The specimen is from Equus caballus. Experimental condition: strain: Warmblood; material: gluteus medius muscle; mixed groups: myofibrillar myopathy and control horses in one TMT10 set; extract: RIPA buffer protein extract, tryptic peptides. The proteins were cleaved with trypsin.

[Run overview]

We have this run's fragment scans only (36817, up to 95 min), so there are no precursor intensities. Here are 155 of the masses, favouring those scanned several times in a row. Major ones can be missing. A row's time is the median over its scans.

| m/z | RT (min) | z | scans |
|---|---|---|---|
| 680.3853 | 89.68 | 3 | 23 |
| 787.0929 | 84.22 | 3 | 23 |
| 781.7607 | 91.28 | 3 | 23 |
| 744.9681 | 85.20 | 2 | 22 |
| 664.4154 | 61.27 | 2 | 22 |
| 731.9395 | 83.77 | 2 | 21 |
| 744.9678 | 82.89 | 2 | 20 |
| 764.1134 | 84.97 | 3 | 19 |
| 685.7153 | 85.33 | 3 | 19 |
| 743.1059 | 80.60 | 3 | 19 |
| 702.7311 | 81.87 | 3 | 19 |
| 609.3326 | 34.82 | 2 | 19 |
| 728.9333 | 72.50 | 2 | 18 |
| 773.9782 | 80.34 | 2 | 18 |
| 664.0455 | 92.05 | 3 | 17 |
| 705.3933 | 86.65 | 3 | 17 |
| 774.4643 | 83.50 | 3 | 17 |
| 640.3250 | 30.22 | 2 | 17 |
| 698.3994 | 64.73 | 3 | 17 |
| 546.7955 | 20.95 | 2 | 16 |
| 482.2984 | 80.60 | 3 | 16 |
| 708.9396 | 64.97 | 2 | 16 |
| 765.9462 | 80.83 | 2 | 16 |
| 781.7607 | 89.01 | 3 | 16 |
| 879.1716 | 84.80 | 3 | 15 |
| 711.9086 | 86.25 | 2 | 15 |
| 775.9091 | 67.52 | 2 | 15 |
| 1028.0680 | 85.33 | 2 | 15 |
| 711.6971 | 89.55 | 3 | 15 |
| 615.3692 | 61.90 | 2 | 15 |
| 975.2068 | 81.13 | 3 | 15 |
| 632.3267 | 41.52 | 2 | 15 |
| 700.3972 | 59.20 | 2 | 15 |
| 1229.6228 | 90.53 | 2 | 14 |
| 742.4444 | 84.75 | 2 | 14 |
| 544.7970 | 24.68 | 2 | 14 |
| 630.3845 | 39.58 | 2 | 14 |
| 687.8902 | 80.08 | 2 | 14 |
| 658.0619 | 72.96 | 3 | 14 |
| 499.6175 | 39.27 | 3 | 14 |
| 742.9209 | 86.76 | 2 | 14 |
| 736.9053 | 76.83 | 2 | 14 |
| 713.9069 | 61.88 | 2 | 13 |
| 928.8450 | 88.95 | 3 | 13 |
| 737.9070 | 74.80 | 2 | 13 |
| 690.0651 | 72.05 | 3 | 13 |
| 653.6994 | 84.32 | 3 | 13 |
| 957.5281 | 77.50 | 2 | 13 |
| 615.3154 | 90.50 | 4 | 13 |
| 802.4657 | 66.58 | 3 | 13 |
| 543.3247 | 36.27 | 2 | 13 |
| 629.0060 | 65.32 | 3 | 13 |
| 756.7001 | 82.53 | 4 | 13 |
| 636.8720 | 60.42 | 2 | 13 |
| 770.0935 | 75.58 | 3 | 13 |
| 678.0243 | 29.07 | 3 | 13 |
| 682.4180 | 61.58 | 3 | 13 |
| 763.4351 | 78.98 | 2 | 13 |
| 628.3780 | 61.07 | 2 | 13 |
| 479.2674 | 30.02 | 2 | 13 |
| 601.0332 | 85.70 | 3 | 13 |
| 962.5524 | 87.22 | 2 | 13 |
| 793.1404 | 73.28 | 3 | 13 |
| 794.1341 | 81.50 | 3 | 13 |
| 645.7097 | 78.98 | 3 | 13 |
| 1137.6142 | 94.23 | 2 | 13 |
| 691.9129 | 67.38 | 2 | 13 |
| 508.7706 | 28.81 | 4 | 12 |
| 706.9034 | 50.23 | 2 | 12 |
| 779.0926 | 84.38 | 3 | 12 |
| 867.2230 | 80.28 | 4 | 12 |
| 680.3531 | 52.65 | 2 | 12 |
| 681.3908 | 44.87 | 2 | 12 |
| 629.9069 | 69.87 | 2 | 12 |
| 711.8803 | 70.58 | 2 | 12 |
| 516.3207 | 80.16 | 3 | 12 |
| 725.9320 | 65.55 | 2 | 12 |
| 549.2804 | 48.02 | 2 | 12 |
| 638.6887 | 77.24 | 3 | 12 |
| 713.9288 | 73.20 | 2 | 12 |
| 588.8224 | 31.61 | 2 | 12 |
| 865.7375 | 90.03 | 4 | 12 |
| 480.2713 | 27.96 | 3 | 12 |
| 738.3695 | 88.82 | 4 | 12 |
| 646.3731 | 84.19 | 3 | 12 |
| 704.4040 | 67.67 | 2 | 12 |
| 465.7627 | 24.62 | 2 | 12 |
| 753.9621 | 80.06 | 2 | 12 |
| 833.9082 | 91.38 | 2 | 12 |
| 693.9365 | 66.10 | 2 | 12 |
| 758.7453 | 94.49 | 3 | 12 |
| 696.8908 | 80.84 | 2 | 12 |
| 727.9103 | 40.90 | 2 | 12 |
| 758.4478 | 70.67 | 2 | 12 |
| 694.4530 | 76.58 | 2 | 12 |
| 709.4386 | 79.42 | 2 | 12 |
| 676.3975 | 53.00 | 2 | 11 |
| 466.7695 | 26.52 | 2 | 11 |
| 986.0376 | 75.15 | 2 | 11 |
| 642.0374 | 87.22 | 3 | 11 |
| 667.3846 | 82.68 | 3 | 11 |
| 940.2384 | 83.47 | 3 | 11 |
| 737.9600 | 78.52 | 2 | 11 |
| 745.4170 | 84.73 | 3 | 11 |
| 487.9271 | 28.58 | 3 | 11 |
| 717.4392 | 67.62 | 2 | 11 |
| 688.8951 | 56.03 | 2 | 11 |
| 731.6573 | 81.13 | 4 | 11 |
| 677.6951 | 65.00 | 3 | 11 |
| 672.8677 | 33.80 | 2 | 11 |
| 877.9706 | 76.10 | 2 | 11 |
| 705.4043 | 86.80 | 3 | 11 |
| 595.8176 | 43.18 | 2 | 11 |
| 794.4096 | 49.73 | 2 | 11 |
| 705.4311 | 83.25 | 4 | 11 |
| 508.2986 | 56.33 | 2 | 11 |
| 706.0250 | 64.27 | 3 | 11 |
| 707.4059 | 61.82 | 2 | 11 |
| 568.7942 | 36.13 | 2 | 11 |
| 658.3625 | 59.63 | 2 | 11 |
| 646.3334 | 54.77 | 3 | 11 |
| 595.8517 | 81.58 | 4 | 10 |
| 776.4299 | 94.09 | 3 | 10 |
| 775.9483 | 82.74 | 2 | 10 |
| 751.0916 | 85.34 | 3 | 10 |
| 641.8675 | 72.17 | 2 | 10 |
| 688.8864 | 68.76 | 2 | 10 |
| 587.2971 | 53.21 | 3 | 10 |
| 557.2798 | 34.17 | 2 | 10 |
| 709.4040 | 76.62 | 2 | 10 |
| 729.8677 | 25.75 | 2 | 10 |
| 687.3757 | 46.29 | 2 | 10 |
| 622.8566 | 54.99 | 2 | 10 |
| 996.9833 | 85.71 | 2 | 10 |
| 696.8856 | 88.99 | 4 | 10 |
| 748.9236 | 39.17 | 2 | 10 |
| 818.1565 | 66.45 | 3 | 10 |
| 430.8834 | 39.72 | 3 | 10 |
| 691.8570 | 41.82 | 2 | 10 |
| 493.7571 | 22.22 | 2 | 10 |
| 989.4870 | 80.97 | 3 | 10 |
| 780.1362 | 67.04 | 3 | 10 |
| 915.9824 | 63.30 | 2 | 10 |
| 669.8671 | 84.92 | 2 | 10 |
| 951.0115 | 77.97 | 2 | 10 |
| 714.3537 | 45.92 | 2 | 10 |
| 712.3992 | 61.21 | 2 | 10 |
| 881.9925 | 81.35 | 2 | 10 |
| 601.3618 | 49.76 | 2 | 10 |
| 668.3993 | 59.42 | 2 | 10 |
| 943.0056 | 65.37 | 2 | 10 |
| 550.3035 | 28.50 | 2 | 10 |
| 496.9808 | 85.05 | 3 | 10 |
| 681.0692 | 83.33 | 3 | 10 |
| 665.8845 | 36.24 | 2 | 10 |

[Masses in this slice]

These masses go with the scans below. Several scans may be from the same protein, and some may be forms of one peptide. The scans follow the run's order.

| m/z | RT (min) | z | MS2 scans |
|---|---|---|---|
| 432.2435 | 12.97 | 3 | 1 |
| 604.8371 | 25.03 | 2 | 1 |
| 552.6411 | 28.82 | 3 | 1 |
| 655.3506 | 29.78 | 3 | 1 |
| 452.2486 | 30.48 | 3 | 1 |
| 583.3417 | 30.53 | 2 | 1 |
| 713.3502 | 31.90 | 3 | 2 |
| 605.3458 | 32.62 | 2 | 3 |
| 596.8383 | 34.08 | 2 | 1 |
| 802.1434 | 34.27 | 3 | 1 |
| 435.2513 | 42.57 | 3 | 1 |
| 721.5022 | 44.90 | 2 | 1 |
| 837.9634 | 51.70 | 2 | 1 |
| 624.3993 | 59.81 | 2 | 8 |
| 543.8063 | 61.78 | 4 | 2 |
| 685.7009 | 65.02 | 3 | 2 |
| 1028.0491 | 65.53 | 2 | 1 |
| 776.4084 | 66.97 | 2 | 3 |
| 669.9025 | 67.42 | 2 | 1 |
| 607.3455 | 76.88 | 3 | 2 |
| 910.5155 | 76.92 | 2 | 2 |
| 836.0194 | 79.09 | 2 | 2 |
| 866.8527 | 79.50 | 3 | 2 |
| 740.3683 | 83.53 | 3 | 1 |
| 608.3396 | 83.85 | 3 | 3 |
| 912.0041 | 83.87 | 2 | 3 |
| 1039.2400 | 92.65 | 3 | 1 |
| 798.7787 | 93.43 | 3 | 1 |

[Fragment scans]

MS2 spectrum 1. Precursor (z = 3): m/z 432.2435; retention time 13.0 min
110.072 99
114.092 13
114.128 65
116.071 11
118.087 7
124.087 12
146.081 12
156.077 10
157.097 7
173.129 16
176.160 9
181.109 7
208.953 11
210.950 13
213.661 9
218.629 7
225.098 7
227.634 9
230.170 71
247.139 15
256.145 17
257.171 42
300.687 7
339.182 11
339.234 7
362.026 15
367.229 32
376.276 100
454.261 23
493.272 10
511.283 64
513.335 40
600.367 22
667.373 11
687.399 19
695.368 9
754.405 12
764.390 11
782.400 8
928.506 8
Hits: {"[TMT6plex]-HSGPSSHK[TMT6plex]": "very high"}
Protein: Four and a half LIM domains protein 1 (FHL1, A0A9L0S3Y0)
Marked peaks:
110.072 imm(H)
218.629 b2-H2O++
225.098 internal SH
227.634 b2++
230.170 intact tag
247.139 b3-H2O++
256.145 b3++
257.171 y2++
300.687 y3++
339.182 b5-H2O++
339.234 a1
367.229 b1
376.276 y1
454.261 b2
493.272 b3-H2O
511.283 b3
513.335 y2
600.367 y3
667.373 a5
687.399 y4
695.368 b5
754.405 a6
764.390 b6-H2O
782.400 b6
928.506 y7

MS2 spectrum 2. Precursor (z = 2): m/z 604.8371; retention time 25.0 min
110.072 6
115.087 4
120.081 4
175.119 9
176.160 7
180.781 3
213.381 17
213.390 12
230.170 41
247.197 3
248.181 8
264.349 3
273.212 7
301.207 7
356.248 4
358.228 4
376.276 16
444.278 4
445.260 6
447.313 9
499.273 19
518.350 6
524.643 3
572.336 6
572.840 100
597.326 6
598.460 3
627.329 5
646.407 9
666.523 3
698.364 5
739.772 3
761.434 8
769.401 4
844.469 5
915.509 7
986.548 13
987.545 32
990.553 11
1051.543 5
Hits: {"[TMT6plex]-AM[Oxidation]DQAAK[TMT6plex]": "high"}
Protein: Synuclein gamma (SNCG, A0A9L0TEJ9)
Marked peaks:
230.170 intact tag
273.212 a1
301.207 b1
376.276 y1
447.313 y2
499.273 b3-CH4SO
518.350 y3
572.840 prec-CH4SO++
627.329 b4-CH4SO
646.407 y4
698.364 b5-CH4SO
761.434 y5
769.401 b6-CH4SO
844.469 y6-CH4SO

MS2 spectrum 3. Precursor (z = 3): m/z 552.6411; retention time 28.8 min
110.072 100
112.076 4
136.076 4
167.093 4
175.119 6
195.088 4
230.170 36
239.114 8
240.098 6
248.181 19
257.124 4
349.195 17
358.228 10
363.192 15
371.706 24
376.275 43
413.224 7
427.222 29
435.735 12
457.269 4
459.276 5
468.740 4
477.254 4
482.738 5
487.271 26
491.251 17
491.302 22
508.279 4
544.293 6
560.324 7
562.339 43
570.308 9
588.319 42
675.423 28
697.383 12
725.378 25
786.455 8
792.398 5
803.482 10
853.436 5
Hits: {"[TMT6plex]-QETHQQLADK[TMT6plex]": "very high"}
Protein: Small ribosomal subunit protein uS5m (MRPS5, F6TA96)
Marked peaks:
110.072 imm(H)
230.170 intact tag
239.114 internal TH
257.124 internal QQ
358.228 b1
363.192 b4++
376.275 y1
427.222 b5++
457.269 y6-H2O++
459.276 a2
482.738 b6-NH3++
487.271 b2
491.251 b6++
491.302 y2
560.324 a3
562.339 y3
570.308 b3-H2O
588.319 b3
675.423 y4
697.383 a4
725.378 b4
786.455 y5-NH3
803.482 y5
853.436 b5

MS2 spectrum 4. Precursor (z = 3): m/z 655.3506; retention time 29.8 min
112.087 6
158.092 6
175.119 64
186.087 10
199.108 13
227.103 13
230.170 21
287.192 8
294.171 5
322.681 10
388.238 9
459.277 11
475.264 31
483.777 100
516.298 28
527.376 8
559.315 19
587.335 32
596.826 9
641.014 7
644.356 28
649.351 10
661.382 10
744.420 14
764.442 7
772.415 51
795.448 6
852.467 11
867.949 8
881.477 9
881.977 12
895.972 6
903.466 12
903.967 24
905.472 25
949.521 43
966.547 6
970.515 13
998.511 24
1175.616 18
Hits: {"[TMT6plex]-GTAGAGQPEPGPRPTSVR": "very high"}
Protein: Enoyl-CoA hydratase domain-containing protein 3, mitochondrial (ECHDC3, A0A5F5PHP4)
Marked peaks:
112.087 imm(R-NH3)
158.092 y1-NH3
175.119 y1
186.087 internal GQ
199.108 internal PT
227.103 internal PE
230.170 intact tag
287.192 b1
388.238 b2
459.277 b3
475.264 y9-NH3++
483.777 y9++
516.298 b4
559.315 y5
587.335 b5
596.826 y11++
644.356 b6
649.351 prec-H2O+++
744.420 a7
772.415 b7
795.448 y7-NH3
949.521 y9-NH3
966.547 y9
970.515 a9
998.511 b9
1175.616 y11-NH3

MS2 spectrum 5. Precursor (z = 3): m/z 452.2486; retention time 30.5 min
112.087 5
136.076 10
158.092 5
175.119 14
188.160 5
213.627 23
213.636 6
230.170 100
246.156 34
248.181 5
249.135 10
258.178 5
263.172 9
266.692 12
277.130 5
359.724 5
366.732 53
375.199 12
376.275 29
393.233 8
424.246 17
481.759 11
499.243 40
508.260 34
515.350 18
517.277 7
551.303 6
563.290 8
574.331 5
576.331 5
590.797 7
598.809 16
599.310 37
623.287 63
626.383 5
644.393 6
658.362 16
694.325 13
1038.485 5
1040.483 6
Hits: {"[TMT6plex]-YDDAERK[TMT6plex]": "very high"}
Protein: Elongation factor 1-delta (EEF1D, A0A9L0TU59)
Marked peaks:
112.087 imm(R-NH3)
136.076 imm(Y)
230.170 intact tag
258.178 y2-NH3++
266.692 y2++
366.732 y4++
376.275 y1
393.233 b1
424.246 y5++
481.759 y6++
508.260 b2
515.350 y2-NH3
623.287 b3
644.393 y3-NH3
694.325 b4

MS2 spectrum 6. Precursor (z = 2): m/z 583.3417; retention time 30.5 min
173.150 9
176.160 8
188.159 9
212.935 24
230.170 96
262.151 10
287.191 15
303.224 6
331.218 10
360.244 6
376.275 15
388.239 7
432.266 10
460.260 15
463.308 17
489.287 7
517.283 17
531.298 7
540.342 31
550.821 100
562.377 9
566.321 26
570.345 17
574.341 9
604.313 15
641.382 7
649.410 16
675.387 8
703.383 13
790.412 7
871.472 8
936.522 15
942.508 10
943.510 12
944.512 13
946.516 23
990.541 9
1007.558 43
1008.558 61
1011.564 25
Hits: {"[TMT6plex]-GTESVSK[TMT6plex]": "very high"}
Protein: peptidylprolyl isomerase (FKBP3, F6SLA3)
Marked peaks:
230.170 intact tag
287.191 b1
360.244 a2
376.275 y1
388.239 b2
463.308 y2
489.287 a3
517.283 b3
562.377 y3
574.341 prec-H2O++
604.313 b4
649.410 y4
675.387 a5
703.383 b5
790.412 b6

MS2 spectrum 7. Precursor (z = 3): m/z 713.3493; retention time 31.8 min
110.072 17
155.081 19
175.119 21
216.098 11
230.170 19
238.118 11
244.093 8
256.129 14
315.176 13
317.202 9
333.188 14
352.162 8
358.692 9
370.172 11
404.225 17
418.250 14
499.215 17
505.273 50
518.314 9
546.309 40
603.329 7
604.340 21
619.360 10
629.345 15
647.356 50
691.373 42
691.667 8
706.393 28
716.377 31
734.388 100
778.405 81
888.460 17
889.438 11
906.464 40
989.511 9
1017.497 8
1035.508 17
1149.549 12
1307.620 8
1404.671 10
Hits: {"[TMT6plex]-STQTSPGTNEQSSVTASAR": "very high"}
Protein: General vesicular transport factor p115 (USO1, A0A3Q2HND6)
Marked peaks:
155.081 internal PG
175.119 y1
216.098 internal TN
230.170 intact tag
238.118 internal PGT-H2O
244.093 internal NE
256.129 internal PGT
315.176 y3-H2O
317.202 b1
333.188 y3
370.172 internal PGTN
404.225 y4
418.250 b2
499.215 internal PGTNE
505.273 y5
518.314 a3
546.309 b3
604.340 y6
619.360 a4
629.345 b4-H2O
647.356 b4
691.373 y7
706.393 a5
716.377 b5-H2O
734.388 b5
778.405 y8
888.460 b7
889.438 y9-NH3
906.464 y9
989.511 b8
1017.497 y10-H2O
1035.508 y10
1149.549 y11
1307.620 y13
1404.671 y14

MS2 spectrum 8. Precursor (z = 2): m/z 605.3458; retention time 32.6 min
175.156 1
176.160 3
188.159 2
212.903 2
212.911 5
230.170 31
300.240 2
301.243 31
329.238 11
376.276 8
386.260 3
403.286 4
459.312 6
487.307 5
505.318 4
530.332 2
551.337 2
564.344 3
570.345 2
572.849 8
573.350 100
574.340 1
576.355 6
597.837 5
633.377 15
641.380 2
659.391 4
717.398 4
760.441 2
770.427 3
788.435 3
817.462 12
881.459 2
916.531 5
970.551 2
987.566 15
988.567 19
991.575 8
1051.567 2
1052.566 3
Hits: {"[TMT6plex]-VGTM[Oxidation]AEK[TMT6plex]": "very high"}
Protein: Four and a half LIM domains protein 1 (FHL1, A0A9L0S3Y0)
Marked peaks:
230.170 intact tag
301.243 a1
329.238 b1
376.276 y1
386.260 b2
459.312 a3
487.307 b3
505.318 y2
570.345 b4-CH4SO
573.350 prec-CH4SO++
576.355 y3
641.380 b5-CH4SO
659.391 y4-CH4SO
760.441 y5-CH4SO
770.427 b6-CH4SO
817.462 y6-CH4SO
881.459 y6

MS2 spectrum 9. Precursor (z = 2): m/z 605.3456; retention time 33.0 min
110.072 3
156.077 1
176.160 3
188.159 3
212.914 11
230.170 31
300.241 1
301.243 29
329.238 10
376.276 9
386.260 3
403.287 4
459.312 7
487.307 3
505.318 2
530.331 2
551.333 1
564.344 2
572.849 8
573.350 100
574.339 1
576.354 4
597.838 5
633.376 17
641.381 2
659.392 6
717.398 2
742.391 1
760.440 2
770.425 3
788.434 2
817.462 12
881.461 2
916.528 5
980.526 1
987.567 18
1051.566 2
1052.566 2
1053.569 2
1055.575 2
The same precursor as scan 8 and at about the same time. Recurring here: scan 8's b1, b2, b3, y1, y2, y3 and y6.
Hits: {"[TMT6plex]-VGTM[Oxidation]AEK[TMT6plex]": "very high"}
Protein: Four and a half LIM domains protein 1 (FHL1, A0A9L0S3Y0)
Marked peaks:
230.170 intact tag
301.243 a1
329.238 b1
376.276 y1
386.260 b2
459.312 a3
487.307 b3
505.318 y2
573.350 prec-CH4SO++
576.354 y3
641.381 b5-CH4SO
659.392 y4-CH4SO
760.440 y5-CH4SO
770.425 b6-CH4SO
817.462 y6-CH4SO
881.461 y6

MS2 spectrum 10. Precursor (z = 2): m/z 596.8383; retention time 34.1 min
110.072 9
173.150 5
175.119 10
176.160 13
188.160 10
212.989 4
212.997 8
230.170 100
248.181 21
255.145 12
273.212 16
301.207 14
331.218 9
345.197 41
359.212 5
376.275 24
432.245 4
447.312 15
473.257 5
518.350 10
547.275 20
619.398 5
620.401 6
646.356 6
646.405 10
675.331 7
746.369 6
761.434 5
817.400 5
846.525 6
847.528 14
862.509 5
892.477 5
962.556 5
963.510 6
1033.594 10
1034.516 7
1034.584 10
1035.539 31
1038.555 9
Relative to scan 2, the neutral mass is about 16.00 Da lighter. Recurring here: that scan's b1, y1, y2, y3, y4 and y5.
Hits: {"[TMT6plex]-AMDQAAK[TMT6plex]": "very high"}
Protein: Synuclein gamma (SNCG, A0A9L0TEJ9)
Marked peaks:
230.170 intact tag
273.212 a1
301.207 b1
376.275 y1
432.245 b2
447.312 y2
518.350 y3
547.275 b3
646.405 y4
675.331 b4
746.369 b5
761.434 y5
817.400 b6
892.477 y6

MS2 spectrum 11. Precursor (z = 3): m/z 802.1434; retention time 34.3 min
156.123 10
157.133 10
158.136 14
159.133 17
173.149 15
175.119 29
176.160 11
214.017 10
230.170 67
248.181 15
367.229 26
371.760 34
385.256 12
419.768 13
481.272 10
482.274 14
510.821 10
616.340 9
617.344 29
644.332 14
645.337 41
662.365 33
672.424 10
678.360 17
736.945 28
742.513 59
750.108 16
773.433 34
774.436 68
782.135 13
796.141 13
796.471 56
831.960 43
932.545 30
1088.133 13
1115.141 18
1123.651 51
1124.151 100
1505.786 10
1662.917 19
Hits: {"[TMT6plex]-TK[TMT6plex]EDEK[TMT6plex]EDK[TMT6plex]PIR": "very high"}
Protein: 26S proteasome regulatory subunit 7 (PSMC2, A0A3Q2KTE7)
Marked peaks:
175.119 y1
230.170 intact tag
371.760 y4++
385.256 y3
672.424 y7++
736.945 y8++
742.513 y4
796.141 prec-H2O+++
796.471 prec-NH3+++
831.960 b8++
932.545 b4
1662.917 b8

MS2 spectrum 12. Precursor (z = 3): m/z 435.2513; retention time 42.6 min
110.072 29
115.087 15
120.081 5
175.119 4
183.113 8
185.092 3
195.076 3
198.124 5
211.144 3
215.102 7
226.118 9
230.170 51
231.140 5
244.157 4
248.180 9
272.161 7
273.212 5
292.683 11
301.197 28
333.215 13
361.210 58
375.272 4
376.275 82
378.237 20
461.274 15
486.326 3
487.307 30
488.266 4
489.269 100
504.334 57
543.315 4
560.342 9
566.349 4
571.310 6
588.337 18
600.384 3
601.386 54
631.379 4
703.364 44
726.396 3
Hits: {"[TMT6plex]-MQVDPQK[TMT6plex]": "high"}
Protein: Solute carrier family 25 member 3 (SLC25A3, F7D0U2)
Marked peaks:
198.124 internal PQ-CO
215.102 internal VD
226.118 internal PQ
230.170 intact tag
244.157 y2-NH3++
292.683 y3-NH3++
301.197 y3++
333.215 a1
361.210 b1
376.275 y1
461.274 a2
486.326 y2-H2O
487.307 y2-NH3
489.269 b2
504.334 y2
560.342 a3
571.310 b3-NH3
588.337 b3
601.386 y3
703.364 b4

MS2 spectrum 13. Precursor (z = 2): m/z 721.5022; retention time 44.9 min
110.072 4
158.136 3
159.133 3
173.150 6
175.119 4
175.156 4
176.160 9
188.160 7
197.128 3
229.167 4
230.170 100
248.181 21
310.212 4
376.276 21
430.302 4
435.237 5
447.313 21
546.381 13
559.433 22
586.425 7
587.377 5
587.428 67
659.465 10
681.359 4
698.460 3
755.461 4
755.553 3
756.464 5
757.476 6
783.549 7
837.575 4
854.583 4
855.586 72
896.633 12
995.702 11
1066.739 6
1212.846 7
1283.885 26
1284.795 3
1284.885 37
Hits: {"[TMT6plex]-K[TMT6plex]PVLVAK[TMT6plex]": "very high"}
Protein: Elongation factor 1-delta (EEF1D, A0A9L0TU59)
Marked peaks:
197.128 internal PV
230.170 intact tag
310.212 internal PVL
376.276 y1
447.313 y2
546.381 y3
559.433 a1
587.428 b1
659.465 y4
755.553 a3
783.549 b3
855.586 y6
896.633 b4
995.702 b5
1066.739 b6

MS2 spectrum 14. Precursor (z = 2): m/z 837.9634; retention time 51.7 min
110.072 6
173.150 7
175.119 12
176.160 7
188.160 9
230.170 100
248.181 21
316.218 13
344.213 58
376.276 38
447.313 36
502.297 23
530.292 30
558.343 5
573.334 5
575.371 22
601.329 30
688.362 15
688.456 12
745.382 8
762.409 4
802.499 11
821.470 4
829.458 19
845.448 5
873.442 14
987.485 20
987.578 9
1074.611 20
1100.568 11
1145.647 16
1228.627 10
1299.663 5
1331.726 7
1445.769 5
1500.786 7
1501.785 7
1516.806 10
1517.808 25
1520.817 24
Hits: {"[TMT6plex]-NWASGQNLQAK[TMT6plex]": "very high"}
Protein: NADH dehydrogenase [ubiquinone] 1 alpha subcomplex subunit 7 (A0A9L0R406)
Marked peaks:
230.170 intact tag
316.218 a1
344.213 b1
376.276 y1
447.313 y2
502.297 a2
530.292 b2
558.343 y3-NH3
575.371 y3
601.329 b3
688.362 b4
688.456 y4
745.382 b5
802.499 y5
829.458 prec-NH3++
845.448 a6
873.442 b6
987.485 b7
987.578 y7
1074.611 y8
1100.568 b8
1145.647 y9
1228.627 b9
1299.663 b10
1331.726 y10

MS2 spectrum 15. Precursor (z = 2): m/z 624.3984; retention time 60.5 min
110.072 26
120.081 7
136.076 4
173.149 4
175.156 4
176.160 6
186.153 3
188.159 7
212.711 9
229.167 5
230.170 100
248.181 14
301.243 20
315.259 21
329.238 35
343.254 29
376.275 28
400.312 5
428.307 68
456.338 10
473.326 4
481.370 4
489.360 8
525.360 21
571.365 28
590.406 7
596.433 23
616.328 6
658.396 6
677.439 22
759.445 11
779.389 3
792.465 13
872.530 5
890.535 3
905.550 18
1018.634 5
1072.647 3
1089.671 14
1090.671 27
Hits: {"[TMT6plex]-ILDSTLK[TMT6plex]": "very high"}
Protein: Vitamin D-binding protein (GC, F6T0P6)
Marked peaks:
230.170 intact tag
315.259 a1
343.254 b1
376.275 y1
456.338 b2
489.360 y2
571.365 b3
590.406 y3
658.396 b4
677.439 y4
759.445 b5
792.465 y5
872.530 b6
905.550 y6

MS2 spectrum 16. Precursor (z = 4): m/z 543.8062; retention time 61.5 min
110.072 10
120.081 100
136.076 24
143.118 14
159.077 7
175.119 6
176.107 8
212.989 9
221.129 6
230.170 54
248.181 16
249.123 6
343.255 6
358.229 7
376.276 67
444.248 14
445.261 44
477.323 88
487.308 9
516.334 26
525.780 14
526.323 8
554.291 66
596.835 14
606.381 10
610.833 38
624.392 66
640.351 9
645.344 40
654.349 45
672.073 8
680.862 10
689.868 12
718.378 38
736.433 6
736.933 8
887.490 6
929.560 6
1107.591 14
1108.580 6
Hits: {"[TMT6plex]-RANNTTYGLSAGIFTK[TMT6plex]": "very high"}
Protein: a variant or close relative of Aldehyde dehydrogenase 1A1 (ALDH1A1, P15437)
Marked peaks:
120.081 imm(F)
136.076 imm(Y)
159.077 internal SA
221.129 internal FT-CO
230.170 intact tag
249.123 internal FT
376.276 y1
444.248 b6++
477.323 y2
525.780 b7++
554.291 b8++
606.381 y3-H2O
610.833 b9++
624.392 y3
645.344 b10-H2O++
654.349 b10++
680.862 b11-H2O++
689.868 b11++
718.378 b12++
887.490 b6

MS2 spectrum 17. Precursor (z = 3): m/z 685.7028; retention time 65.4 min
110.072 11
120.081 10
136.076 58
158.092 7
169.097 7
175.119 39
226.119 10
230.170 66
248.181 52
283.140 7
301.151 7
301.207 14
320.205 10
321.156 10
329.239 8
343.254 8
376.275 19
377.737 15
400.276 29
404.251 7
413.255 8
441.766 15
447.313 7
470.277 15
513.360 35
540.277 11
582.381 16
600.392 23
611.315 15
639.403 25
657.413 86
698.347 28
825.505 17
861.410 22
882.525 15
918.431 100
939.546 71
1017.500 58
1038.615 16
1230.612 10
Hits: {"[TMT6plex]-AVLSGPAGGVVGYSATTYR": "very high"}
Protein: 5-oxoprolinase, ATP-hydrolysing (OPLAH, A0A9L0RMX3)
Marked peaks:
136.076 imm(Y)
158.092 y1-NH3
169.097 internal PA
175.119 y1
226.119 internal GPA
230.170 intact tag
283.140 internal GPAG
301.207 b1
321.156 y2-NH3
400.276 b2
513.360 b3
540.277 y4
582.381 b4-H2O
600.392 b4
611.315 y5
639.403 b5-H2O
657.413 b5
698.347 y6
825.505 b7
861.410 y7
882.525 b8
918.431 y8
939.546 b9
1017.500 y9
1038.615 b10
1230.612 y12

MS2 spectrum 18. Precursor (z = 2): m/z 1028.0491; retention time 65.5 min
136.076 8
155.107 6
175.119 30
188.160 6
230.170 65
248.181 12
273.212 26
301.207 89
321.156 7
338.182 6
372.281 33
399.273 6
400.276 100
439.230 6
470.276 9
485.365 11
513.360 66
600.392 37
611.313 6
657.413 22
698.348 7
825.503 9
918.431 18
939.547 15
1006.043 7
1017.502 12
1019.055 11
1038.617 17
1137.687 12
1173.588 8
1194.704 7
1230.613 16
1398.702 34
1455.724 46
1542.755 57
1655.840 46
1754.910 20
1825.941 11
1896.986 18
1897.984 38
The same neutral mass as scan 17, at another charge and at about the same time. Shared peaks include scan 17's b9, b10, y1, y5, y6, y8, y9 and y12.
Hits: {"[TMT6plex]-AVLSGPAGGVVGYSATTYR": "very high"}
Protein: 5-oxoprolinase, ATP-hydrolysing (OPLAH, A0A9L0RMX3)
Marked peaks:
136.076 imm(Y)
175.119 y1
230.170 intact tag
273.212 a1
301.207 b1
321.156 y2-NH3
338.182 y2
372.281 a2
400.276 b2
439.230 y3
485.365 a3
513.360 b3
600.392 b4
611.313 y5
657.413 b5
698.348 y6
825.503 b7
918.431 y8
939.547 b9
1017.502 y9
1019.055 prec-H2O++
1038.617 b10
1137.687 b11
1173.588 y11
1194.704 b12
1230.613 y12
1398.702 y14
1455.724 y15
1542.755 y16
1655.840 y17
1754.910 y18

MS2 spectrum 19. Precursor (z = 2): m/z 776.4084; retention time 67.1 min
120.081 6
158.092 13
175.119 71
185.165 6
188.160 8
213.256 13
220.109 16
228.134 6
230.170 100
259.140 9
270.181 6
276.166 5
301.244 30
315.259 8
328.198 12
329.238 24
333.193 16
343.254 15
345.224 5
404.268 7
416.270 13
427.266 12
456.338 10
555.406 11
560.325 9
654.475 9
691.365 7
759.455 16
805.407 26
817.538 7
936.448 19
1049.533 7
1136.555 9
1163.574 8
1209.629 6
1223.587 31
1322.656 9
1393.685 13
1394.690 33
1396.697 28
Hits: {"[TMT6plex]-VSGSMNMLNLTR": "very high"}
Protein: Small ribosomal subunit protein uS5m (MRPS5, F6TA96)
Marked peaks:
158.092 y1-NH3
175.119 y1
228.134 internal LN
230.170 intact tag
259.140 y2-NH3
276.166 y2
301.244 a1
329.238 b1
416.270 b2
560.325 b4
691.365 b5
805.407 b6
936.448 b7
1049.533 b8
1136.555 y10
1163.574 b9
1223.587 y11

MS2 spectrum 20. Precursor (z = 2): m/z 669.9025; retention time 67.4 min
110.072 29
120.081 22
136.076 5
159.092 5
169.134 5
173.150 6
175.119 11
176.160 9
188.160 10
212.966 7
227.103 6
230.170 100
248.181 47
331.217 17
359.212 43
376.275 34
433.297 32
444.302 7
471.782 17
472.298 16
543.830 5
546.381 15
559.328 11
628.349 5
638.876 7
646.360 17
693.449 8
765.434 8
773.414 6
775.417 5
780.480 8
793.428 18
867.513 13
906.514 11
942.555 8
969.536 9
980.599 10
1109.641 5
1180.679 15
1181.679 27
Hits: {"[TMT6plex]-ELSSFIGK[TMT6plex]": "very high"}
Protein: Vitamin D-binding protein (GC, F6T0P6)
Marked peaks:
120.081 imm(F)
230.170 intact tag
331.217 a1
359.212 b1
376.275 y1
433.297 y2
444.302 a2
472.298 b2
546.381 y3
559.328 b3
628.349 b4-H2O
646.360 b4
693.449 y4
765.434 a5
775.417 b5-H2O
780.480 y5
793.428 b5
867.513 y6
906.514 b6
980.599 y7

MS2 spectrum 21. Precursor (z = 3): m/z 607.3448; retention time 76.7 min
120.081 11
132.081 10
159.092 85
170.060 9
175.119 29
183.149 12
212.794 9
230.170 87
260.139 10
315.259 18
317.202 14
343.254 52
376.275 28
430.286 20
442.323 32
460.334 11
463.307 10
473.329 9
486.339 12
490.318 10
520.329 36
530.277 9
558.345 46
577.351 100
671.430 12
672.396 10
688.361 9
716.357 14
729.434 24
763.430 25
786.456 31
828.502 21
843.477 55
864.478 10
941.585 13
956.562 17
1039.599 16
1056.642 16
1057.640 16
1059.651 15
Hits: {"[TMT6plex]-SIQLDGLTWGGSK[TMT6plex]": "very high"}
Protein: Elongation factor 1-delta (EEF1D, A0A9L0TU59)
Marked peaks:
159.092 imm(W)
230.170 intact tag
317.202 b1
376.275 y1
430.286 b2
463.307 y2
520.329 y3
558.345 b3
577.351 y4
671.430 b4
763.430 y5
786.456 b5
843.477 b6
864.478 y6
956.562 b7
1039.599 b8-H2O
Probable second peptide in the scan: [TMT6plex]-SGLLEVLVR (2+), giving y1 175.119, y4 486.339, b5 729.434, b6 828.502, b7 941.585

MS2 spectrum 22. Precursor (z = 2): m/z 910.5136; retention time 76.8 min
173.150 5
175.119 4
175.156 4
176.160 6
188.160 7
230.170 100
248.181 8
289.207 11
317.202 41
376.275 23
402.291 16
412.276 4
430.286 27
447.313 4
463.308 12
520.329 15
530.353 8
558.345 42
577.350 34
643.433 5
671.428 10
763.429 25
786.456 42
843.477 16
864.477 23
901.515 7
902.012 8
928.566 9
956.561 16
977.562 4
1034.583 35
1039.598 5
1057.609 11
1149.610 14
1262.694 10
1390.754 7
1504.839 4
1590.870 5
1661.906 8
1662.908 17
The same neutral mass as scan 21, at another charge and at about the same time. Shared peaks include scan 21's b6, b7, y1, y2, y3, y4, y5 and y6.
Hits: {"[TMT6plex]-SIQLDGLTWGGSK[TMT6plex]": "very high"}
Protein: Elongation factor 1-delta (EEF1D, A0A9L0TU59)
Marked peaks:
230.170 intact tag
289.207 a1
317.202 b1
376.275 y1
402.291 a2
412.276 b2-H2O
430.286 b2
463.308 y2
520.329 y3
530.353 a3
558.345 b3
577.350 y4
643.433 a4
671.428 b4
763.429 y5
786.456 b5
843.477 b6
864.477 y6
901.515 prec-H2O++
902.012 prec-NH3++
928.566 a7
956.561 b7
977.562 y7
1034.583 y8
1039.598 b8-H2O
1057.609 b8
1149.610 y9
1262.694 y10
1390.754 y11

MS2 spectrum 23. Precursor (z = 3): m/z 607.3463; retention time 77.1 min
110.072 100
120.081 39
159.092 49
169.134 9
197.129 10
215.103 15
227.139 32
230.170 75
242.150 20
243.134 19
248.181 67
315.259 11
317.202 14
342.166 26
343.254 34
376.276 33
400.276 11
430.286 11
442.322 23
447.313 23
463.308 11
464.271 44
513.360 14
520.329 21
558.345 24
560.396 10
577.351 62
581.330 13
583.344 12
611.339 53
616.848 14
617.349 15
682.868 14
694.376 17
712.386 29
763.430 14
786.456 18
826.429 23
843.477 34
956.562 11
The same neutral mass as scan 22, in a different charge state and at about the same time. Shared peaks include scan 22's b5, b6, b7, y1, y2, y3, y4 and y5.
Hits: {"[TMT6plex]-SIQLDGLTWGGSK[TMT6plex]": "very high"}
Protein: Elongation factor 1-delta (EEF1D, A0A9L0TU59)
Marked peaks:
159.092 imm(W)
230.170 intact tag
317.202 b1
376.276 y1
430.286 b2
463.308 y2
520.329 y3
558.345 b3
577.351 y4
763.430 y5
786.456 b5
843.477 b6
956.562 b7

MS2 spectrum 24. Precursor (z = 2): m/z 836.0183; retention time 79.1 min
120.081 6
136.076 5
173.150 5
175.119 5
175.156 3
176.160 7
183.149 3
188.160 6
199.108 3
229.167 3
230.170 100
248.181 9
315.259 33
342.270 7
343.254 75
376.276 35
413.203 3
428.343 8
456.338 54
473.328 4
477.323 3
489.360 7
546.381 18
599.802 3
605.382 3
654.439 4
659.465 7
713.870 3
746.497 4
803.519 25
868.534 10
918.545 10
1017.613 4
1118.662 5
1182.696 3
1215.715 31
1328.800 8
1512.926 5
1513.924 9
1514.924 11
Hits: {"[TMT6plex]-ILPTVDGSLGLK[TMT6plex]": "very high"}
Protein: BPI fold containing family A member 2 (BPIFA2, F7DU87)
Marked peaks:
199.108 internal PT
230.170 intact tag
315.259 a1
343.254 b1
376.276 y1
413.203 internal PTVD
428.343 a2
456.338 b2
489.360 y2
546.381 y3
654.439 b4
659.465 y4
746.497 y5
803.519 y6
868.534 b6
918.545 y7
1017.613 y8
1118.662 y9
1182.696 b10
1215.715 y10
1328.800 y11

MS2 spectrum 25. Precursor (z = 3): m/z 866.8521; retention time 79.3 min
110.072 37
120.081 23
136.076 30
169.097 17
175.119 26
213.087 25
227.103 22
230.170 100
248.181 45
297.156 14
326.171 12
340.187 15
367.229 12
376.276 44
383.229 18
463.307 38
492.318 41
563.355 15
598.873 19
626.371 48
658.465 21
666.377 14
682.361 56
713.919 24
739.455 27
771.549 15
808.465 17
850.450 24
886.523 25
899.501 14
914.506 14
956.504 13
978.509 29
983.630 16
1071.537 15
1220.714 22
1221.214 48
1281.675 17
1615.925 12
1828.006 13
Hits: {"[TMT6plex]-AK[TMT6plex]LPDAAATELEELVGK[TMT6plex]R": "high"}
Protein: Vitamin D-binding protein (GC, F6T0P6)
Marked peaks:
175.119 y1
230.170 intact tag
326.171 internal LPD
492.318 b5++
563.355 b7++
598.873 b8++
658.465 b2
713.919 b10++
771.549 b3
808.465 y13++
899.501 b13++
914.506 y15++
983.630 b5
1615.925 y13
1828.006 y15

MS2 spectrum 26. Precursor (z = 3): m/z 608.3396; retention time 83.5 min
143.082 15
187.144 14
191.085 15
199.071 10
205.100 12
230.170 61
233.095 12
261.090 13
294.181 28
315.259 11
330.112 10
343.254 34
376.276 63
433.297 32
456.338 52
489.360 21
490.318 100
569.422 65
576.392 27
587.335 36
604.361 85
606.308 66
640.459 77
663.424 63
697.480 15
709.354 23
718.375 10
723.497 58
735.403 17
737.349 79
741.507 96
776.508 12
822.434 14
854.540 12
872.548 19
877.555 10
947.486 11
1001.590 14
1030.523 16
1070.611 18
Hits: {"[TMT6plex]-LILATMESMNGGK[TMT6plex]": "very high"}
Protein: Aldehyde dehydrogenase 1A1 (ALDH1A1, P15437)
Marked peaks:
205.100 internal TM-CO
230.170 intact tag
233.095 internal TM
261.090 internal ME
315.259 a1
343.254 b1
376.276 y1
433.297 y2
456.338 b2
490.318 y3
569.422 b3
587.335 y4-NH3
604.361 y4
640.459 b4
718.375 y5-NH3
723.497 b5-H2O
735.403 y5
741.507 b5
822.434 y6
854.540 b6-H2O
872.548 b6
1001.590 b7
1070.611 b8-H2O
Probable second peptide in the scan: [TMT6plex]-DFNMPLTISSLK[TMT6plex] (3+), giving y2 489.360, y3 576.392, b3 606.308, y4 663.424, b4 737.349, y5 776.508, y6 877.555, b6 947.486

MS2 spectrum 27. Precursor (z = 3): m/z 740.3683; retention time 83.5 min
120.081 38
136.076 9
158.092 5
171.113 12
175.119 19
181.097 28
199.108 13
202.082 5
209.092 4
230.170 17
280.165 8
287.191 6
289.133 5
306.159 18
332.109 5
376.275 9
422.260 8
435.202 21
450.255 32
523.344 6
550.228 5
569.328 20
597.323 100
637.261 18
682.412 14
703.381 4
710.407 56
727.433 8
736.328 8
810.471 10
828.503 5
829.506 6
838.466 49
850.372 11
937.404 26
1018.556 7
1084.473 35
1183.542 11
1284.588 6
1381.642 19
Hits: {"[TMT6plex]-GYFIQPTVFSNVSDEMR": "very high"}
Protein: Aldehyde dehydrogenase 1A1 (ALDH1A1, P15437)
Marked peaks:
120.081 imm(F)
136.076 imm(Y)
158.092 y1-NH3
171.113 internal PT-CO
175.119 y1
181.097 internal PT-H2O
199.108 internal PT
202.082 internal SN
230.170 intact tag
287.191 b1
289.133 y2-NH3
306.159 y2
332.109 internal SDE
422.260 a2
435.202 y3
450.255 b2
550.228 y4
569.328 a3
597.323 b3
637.261 y5
682.412 a4
710.407 b4
736.328 y6
810.471 a5
838.466 b5
850.372 y7
937.404 y8
1018.556 b7-H2O
1084.473 y9
1183.542 y10
1284.588 y11
1381.642 y12

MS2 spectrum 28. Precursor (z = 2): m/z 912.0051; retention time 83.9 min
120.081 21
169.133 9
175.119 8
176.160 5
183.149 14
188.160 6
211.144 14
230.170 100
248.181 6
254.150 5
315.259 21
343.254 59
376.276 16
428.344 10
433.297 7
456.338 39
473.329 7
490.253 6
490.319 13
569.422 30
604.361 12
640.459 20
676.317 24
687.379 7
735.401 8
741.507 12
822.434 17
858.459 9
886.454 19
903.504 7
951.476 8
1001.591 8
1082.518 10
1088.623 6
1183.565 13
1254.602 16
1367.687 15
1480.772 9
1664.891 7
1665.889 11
Same neutral mass as scan 26, in a different charge state and at about the same time. Recurring here: that scan's b5, b7, y1, y2, y3, y4, y5 and y6.
Hits: {"[TMT6plex]-LILATMESMNGGK[TMT6plex]": "very high"}
Protein: Aldehyde dehydrogenase 1A1 (ALDH1A1, P15437)
Marked peaks:
230.170 intact tag
315.259 a1
343.254 b1
376.276 y1
428.344 a2
433.297 y2
456.338 b2
490.319 y3
569.422 b3
604.361 y4
640.459 b4
735.401 y5
741.507 b5
822.434 y6
903.504 prec-NH3++
951.476 y7
1001.591 b7
1082.518 y8
1088.623 b8
1183.565 y9
1254.602 y10
1367.687 y11
1480.772 y12

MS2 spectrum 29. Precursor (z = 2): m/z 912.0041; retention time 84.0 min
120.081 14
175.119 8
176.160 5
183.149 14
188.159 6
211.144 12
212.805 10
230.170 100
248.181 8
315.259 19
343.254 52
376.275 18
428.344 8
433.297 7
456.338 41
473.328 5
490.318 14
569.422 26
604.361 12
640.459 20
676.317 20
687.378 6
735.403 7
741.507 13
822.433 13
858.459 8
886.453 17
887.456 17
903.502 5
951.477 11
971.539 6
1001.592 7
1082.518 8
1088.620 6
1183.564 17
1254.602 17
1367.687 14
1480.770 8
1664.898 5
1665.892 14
The same precursor as scan 28 and at about the same time. The peaks in common include that scan's y5, y6, y7, y8, y9, y10, y11 and y12.
Hits: {"[TMT6plex]-LILATMESMNGGK[TMT6plex]": "very high"}
Protein: Aldehyde dehydrogenase 1A1 (ALDH1A1, P15437)
Marked peaks:
230.170 intact tag
315.259 a1
343.254 b1
376.275 y1
428.344 a2
433.297 y2
456.338 b2
490.318 y3
569.422 b3
604.361 y4
640.459 b4
735.403 y5
741.507 b5
822.433 y6
903.502 prec-NH3++
951.477 y7
1001.592 b7
1082.518 y8
1088.620 b8
1183.564 y9
1254.602 y10
1367.687 y11
1480.770 y12

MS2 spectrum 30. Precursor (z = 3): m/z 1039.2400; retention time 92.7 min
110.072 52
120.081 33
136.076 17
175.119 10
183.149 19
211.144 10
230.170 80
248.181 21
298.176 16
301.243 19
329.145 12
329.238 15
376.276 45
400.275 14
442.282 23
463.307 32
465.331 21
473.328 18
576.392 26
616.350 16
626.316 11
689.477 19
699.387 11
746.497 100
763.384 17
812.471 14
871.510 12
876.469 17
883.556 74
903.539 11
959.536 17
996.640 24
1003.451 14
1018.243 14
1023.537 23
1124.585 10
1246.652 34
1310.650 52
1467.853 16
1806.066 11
Hits: {"[TMT6plex]-VASEM[Oxidation]LFTGEPISAQEALLHGLLSK[TMT6plex]": "very high"}
Protein: Enoyl-CoA hydratase domain-containing protein 3, mitochondrial (ECHDC3, A0A5F5PHP4)
Marked peaks:
110.072 imm(H)
120.081 imm(F)
183.149 internal PI-CO
211.144 internal PI
230.170 intact tag
298.176 internal PIS
301.243 a1
329.145 internal AQE
329.238 b1
376.276 y1
400.275 b2
442.282 y6++
463.307 y2
576.392 y3
616.350 b4
626.316 internal PISAQE
689.477 y4
699.387 b5-CH4SO
746.497 y5
763.384 b5
812.471 b6-CH4SO
876.469 b6
883.556 y6
903.539 y15++
959.536 y16-NH3++
996.640 y7
1023.537 b7
1124.585 b8
1246.652 b10-CH4SO
1310.650 b10
1806.066 y15

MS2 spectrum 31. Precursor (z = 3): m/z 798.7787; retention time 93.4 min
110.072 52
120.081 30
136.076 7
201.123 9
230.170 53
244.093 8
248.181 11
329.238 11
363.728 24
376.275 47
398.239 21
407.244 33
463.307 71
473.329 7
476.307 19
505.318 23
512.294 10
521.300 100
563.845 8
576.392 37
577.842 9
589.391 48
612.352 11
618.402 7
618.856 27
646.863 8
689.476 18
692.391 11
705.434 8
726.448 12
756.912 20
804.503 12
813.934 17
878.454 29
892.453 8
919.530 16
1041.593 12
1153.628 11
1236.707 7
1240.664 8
Hits: {"[TMT6plex]-VFLHSLDISSFDDLISK[TMT6plex]": "very high"}
Protein: BPI fold containing family A member 2 (BPIFA2, F7DU87)
Marked peaks:
110.072 imm(H)
120.081 imm(F)
201.123 internal SL
230.170 intact tag
329.238 b1
363.728 b4++
376.275 y1
398.239 b5-H2O++
407.244 b5++
463.307 y2
476.307 b2
512.294 b7-H2O++
521.300 b7++
576.392 y3
577.842 b8++
589.391 b3
612.352 b9-H2O++
689.476 y4
726.448 b4
804.503 y5
919.530 y6
1041.593 b7
1153.628 y8
1240.664 y9

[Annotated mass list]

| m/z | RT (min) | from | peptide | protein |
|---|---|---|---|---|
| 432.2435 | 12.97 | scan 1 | [TMT6plex]-HSGPSSHK[TMT6plex] | FHL1 |
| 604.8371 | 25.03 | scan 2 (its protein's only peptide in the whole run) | [TMT6plex]-AM[Oxidation]DQAAK[TMT6plex] | SNCG (rests on one peptide) |
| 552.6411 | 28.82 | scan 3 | [TMT6plex]-QETHQQLADK[TMT6plex] | MRPS5 |
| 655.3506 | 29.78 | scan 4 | [TMT6plex]-GTAGAGQPEPGPRPTSVR | ECHDC3 |
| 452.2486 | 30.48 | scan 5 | [TMT6plex]-YDDAERK[TMT6plex] | EEF1D |
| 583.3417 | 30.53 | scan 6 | [TMT6plex]-GTESVSK[TMT6plex] | FKBP3 |
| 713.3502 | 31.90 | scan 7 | [TMT6plex]-STQTSPGTNEQSSVTASAR | USO1 |
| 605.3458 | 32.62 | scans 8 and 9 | [TMT6plex]-VGTM[Oxidation]AEK[TMT6plex] | FHL1 |
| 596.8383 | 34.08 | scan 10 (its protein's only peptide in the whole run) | [TMT6plex]-AMDQAAK[TMT6plex] | SNCG (rests on one peptide) |
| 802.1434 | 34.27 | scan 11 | [TMT6plex]-TK[TMT6plex]EDEK[TMT6plex]EDK[TMT6plex]PIR | PSMC2 |
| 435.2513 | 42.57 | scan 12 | [TMT6plex]-MQVDPQK[TMT6plex] | SLC25A3 |
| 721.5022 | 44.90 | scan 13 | [TMT6plex]-K[TMT6plex]PVLVAK[TMT6plex] | EEF1D |
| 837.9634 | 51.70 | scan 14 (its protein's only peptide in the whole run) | [TMT6plex]-NWASGQNLQAK[TMT6plex] | NADH dehydrogenase [ubiquinone] 1 alpha subcomplex subunit 7 (A0A9L0R406) (rests on one peptide) |
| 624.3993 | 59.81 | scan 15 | [TMT6plex]-ILDSTLK[TMT6plex] | Vitamin D-binding protein (F6T0P6) |
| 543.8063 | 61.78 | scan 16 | [TMT6plex]-RANNTTYGLSAGIFTK[TMT6plex] | a variant or close relative of ALDH1A1 |
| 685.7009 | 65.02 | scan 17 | [TMT6plex]-AVLSGPAGGVVGYSATTYR | OPLAH |
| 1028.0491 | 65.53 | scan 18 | [TMT6plex]-AVLSGPAGGVVGYSATTYR | OPLAH |
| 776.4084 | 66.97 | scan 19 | [TMT6plex]-VSGSMNMLNLTR | MRPS5 |
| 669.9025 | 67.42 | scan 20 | [TMT6plex]-ELSSFIGK[TMT6plex] | Vitamin D-binding protein (F6T0P6) |
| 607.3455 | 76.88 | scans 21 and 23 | [TMT6plex]-SIQLDGLTWGGSK[TMT6plex] | EEF1D |
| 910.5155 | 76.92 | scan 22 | [TMT6plex]-SIQLDGLTWGGSK[TMT6plex] | EEF1D |
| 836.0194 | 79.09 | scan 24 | [TMT6plex]-ILPTVDGSLGLK[TMT6plex] | BPIFA2 |
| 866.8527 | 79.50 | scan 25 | [TMT6plex]-AK[TMT6plex]LPDAAATELEELVGK[TMT6plex]R | Vitamin D-binding protein (F6T0P6) |
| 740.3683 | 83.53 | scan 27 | [TMT6plex]-GYFIQPTVFSNVSDEMR | ALDH1A1 |
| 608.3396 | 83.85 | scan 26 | [TMT6plex]-LILATMESMNGGK[TMT6plex] | ALDH1A1 |
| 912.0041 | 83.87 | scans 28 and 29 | [TMT6plex]-LILATMESMNGGK[TMT6plex] | ALDH1A1 |
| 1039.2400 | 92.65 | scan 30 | [TMT6plex]-VASEM[Oxidation]LFTGEPISAQEALLHGLLSK[TMT6plex] | ECHDC3 |
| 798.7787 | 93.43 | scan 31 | [TMT6plex]-VFLHSLDISSFDDLISK[TMT6plex] | BPIFA2 |

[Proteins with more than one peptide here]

- Scans 1, 8 and 9: 2 peptides of Four and a half LIM domains protein 1 (FHL1, A0A9L0S3Y0). These scans cover residues 6-20 of its 296 residues.
- Scans 3 and 19: 2 peptides of Small ribosomal subunit protein uS5m (MRPS5, F6TA96). These scans cover residues 337-348 and 357-366 of its 431 residues.
- Scans 4 and 30: 2 peptides of Enoyl-CoA hydratase domain-containing protein 3, mitochondrial (ECHDC3, A0A5F5PHP4). These scans cover residues 35-52 and 213-237 of its 315 residues.
- Scans 5, 13, 21, 22 and 23: 3 peptides of Elongation factor 1-delta (EEF1D, A0A9L0TU59). These scans cover residues 470-476, 640-646 and 671-683 of its 732 residues.
- Scans 15, 20 and 25: 3 peptides of Vitamin D-binding protein (GC, F6T0P6). These scans cover residues 378-384, 409-416 and 442-459 of its 488 residues.
- Scans 16, 26, 27, 28 and 29: 3 peptides of Aldehyde dehydrogenase 1A1 (ALDH1A1, P15437) or of its close relatives.
- Scans 24 and 31: 2 peptides of BPI fold containing family A member 2 (BPIFA2, F7DU87). These scans cover residues 92-103 and 222-238 of its 249 residues.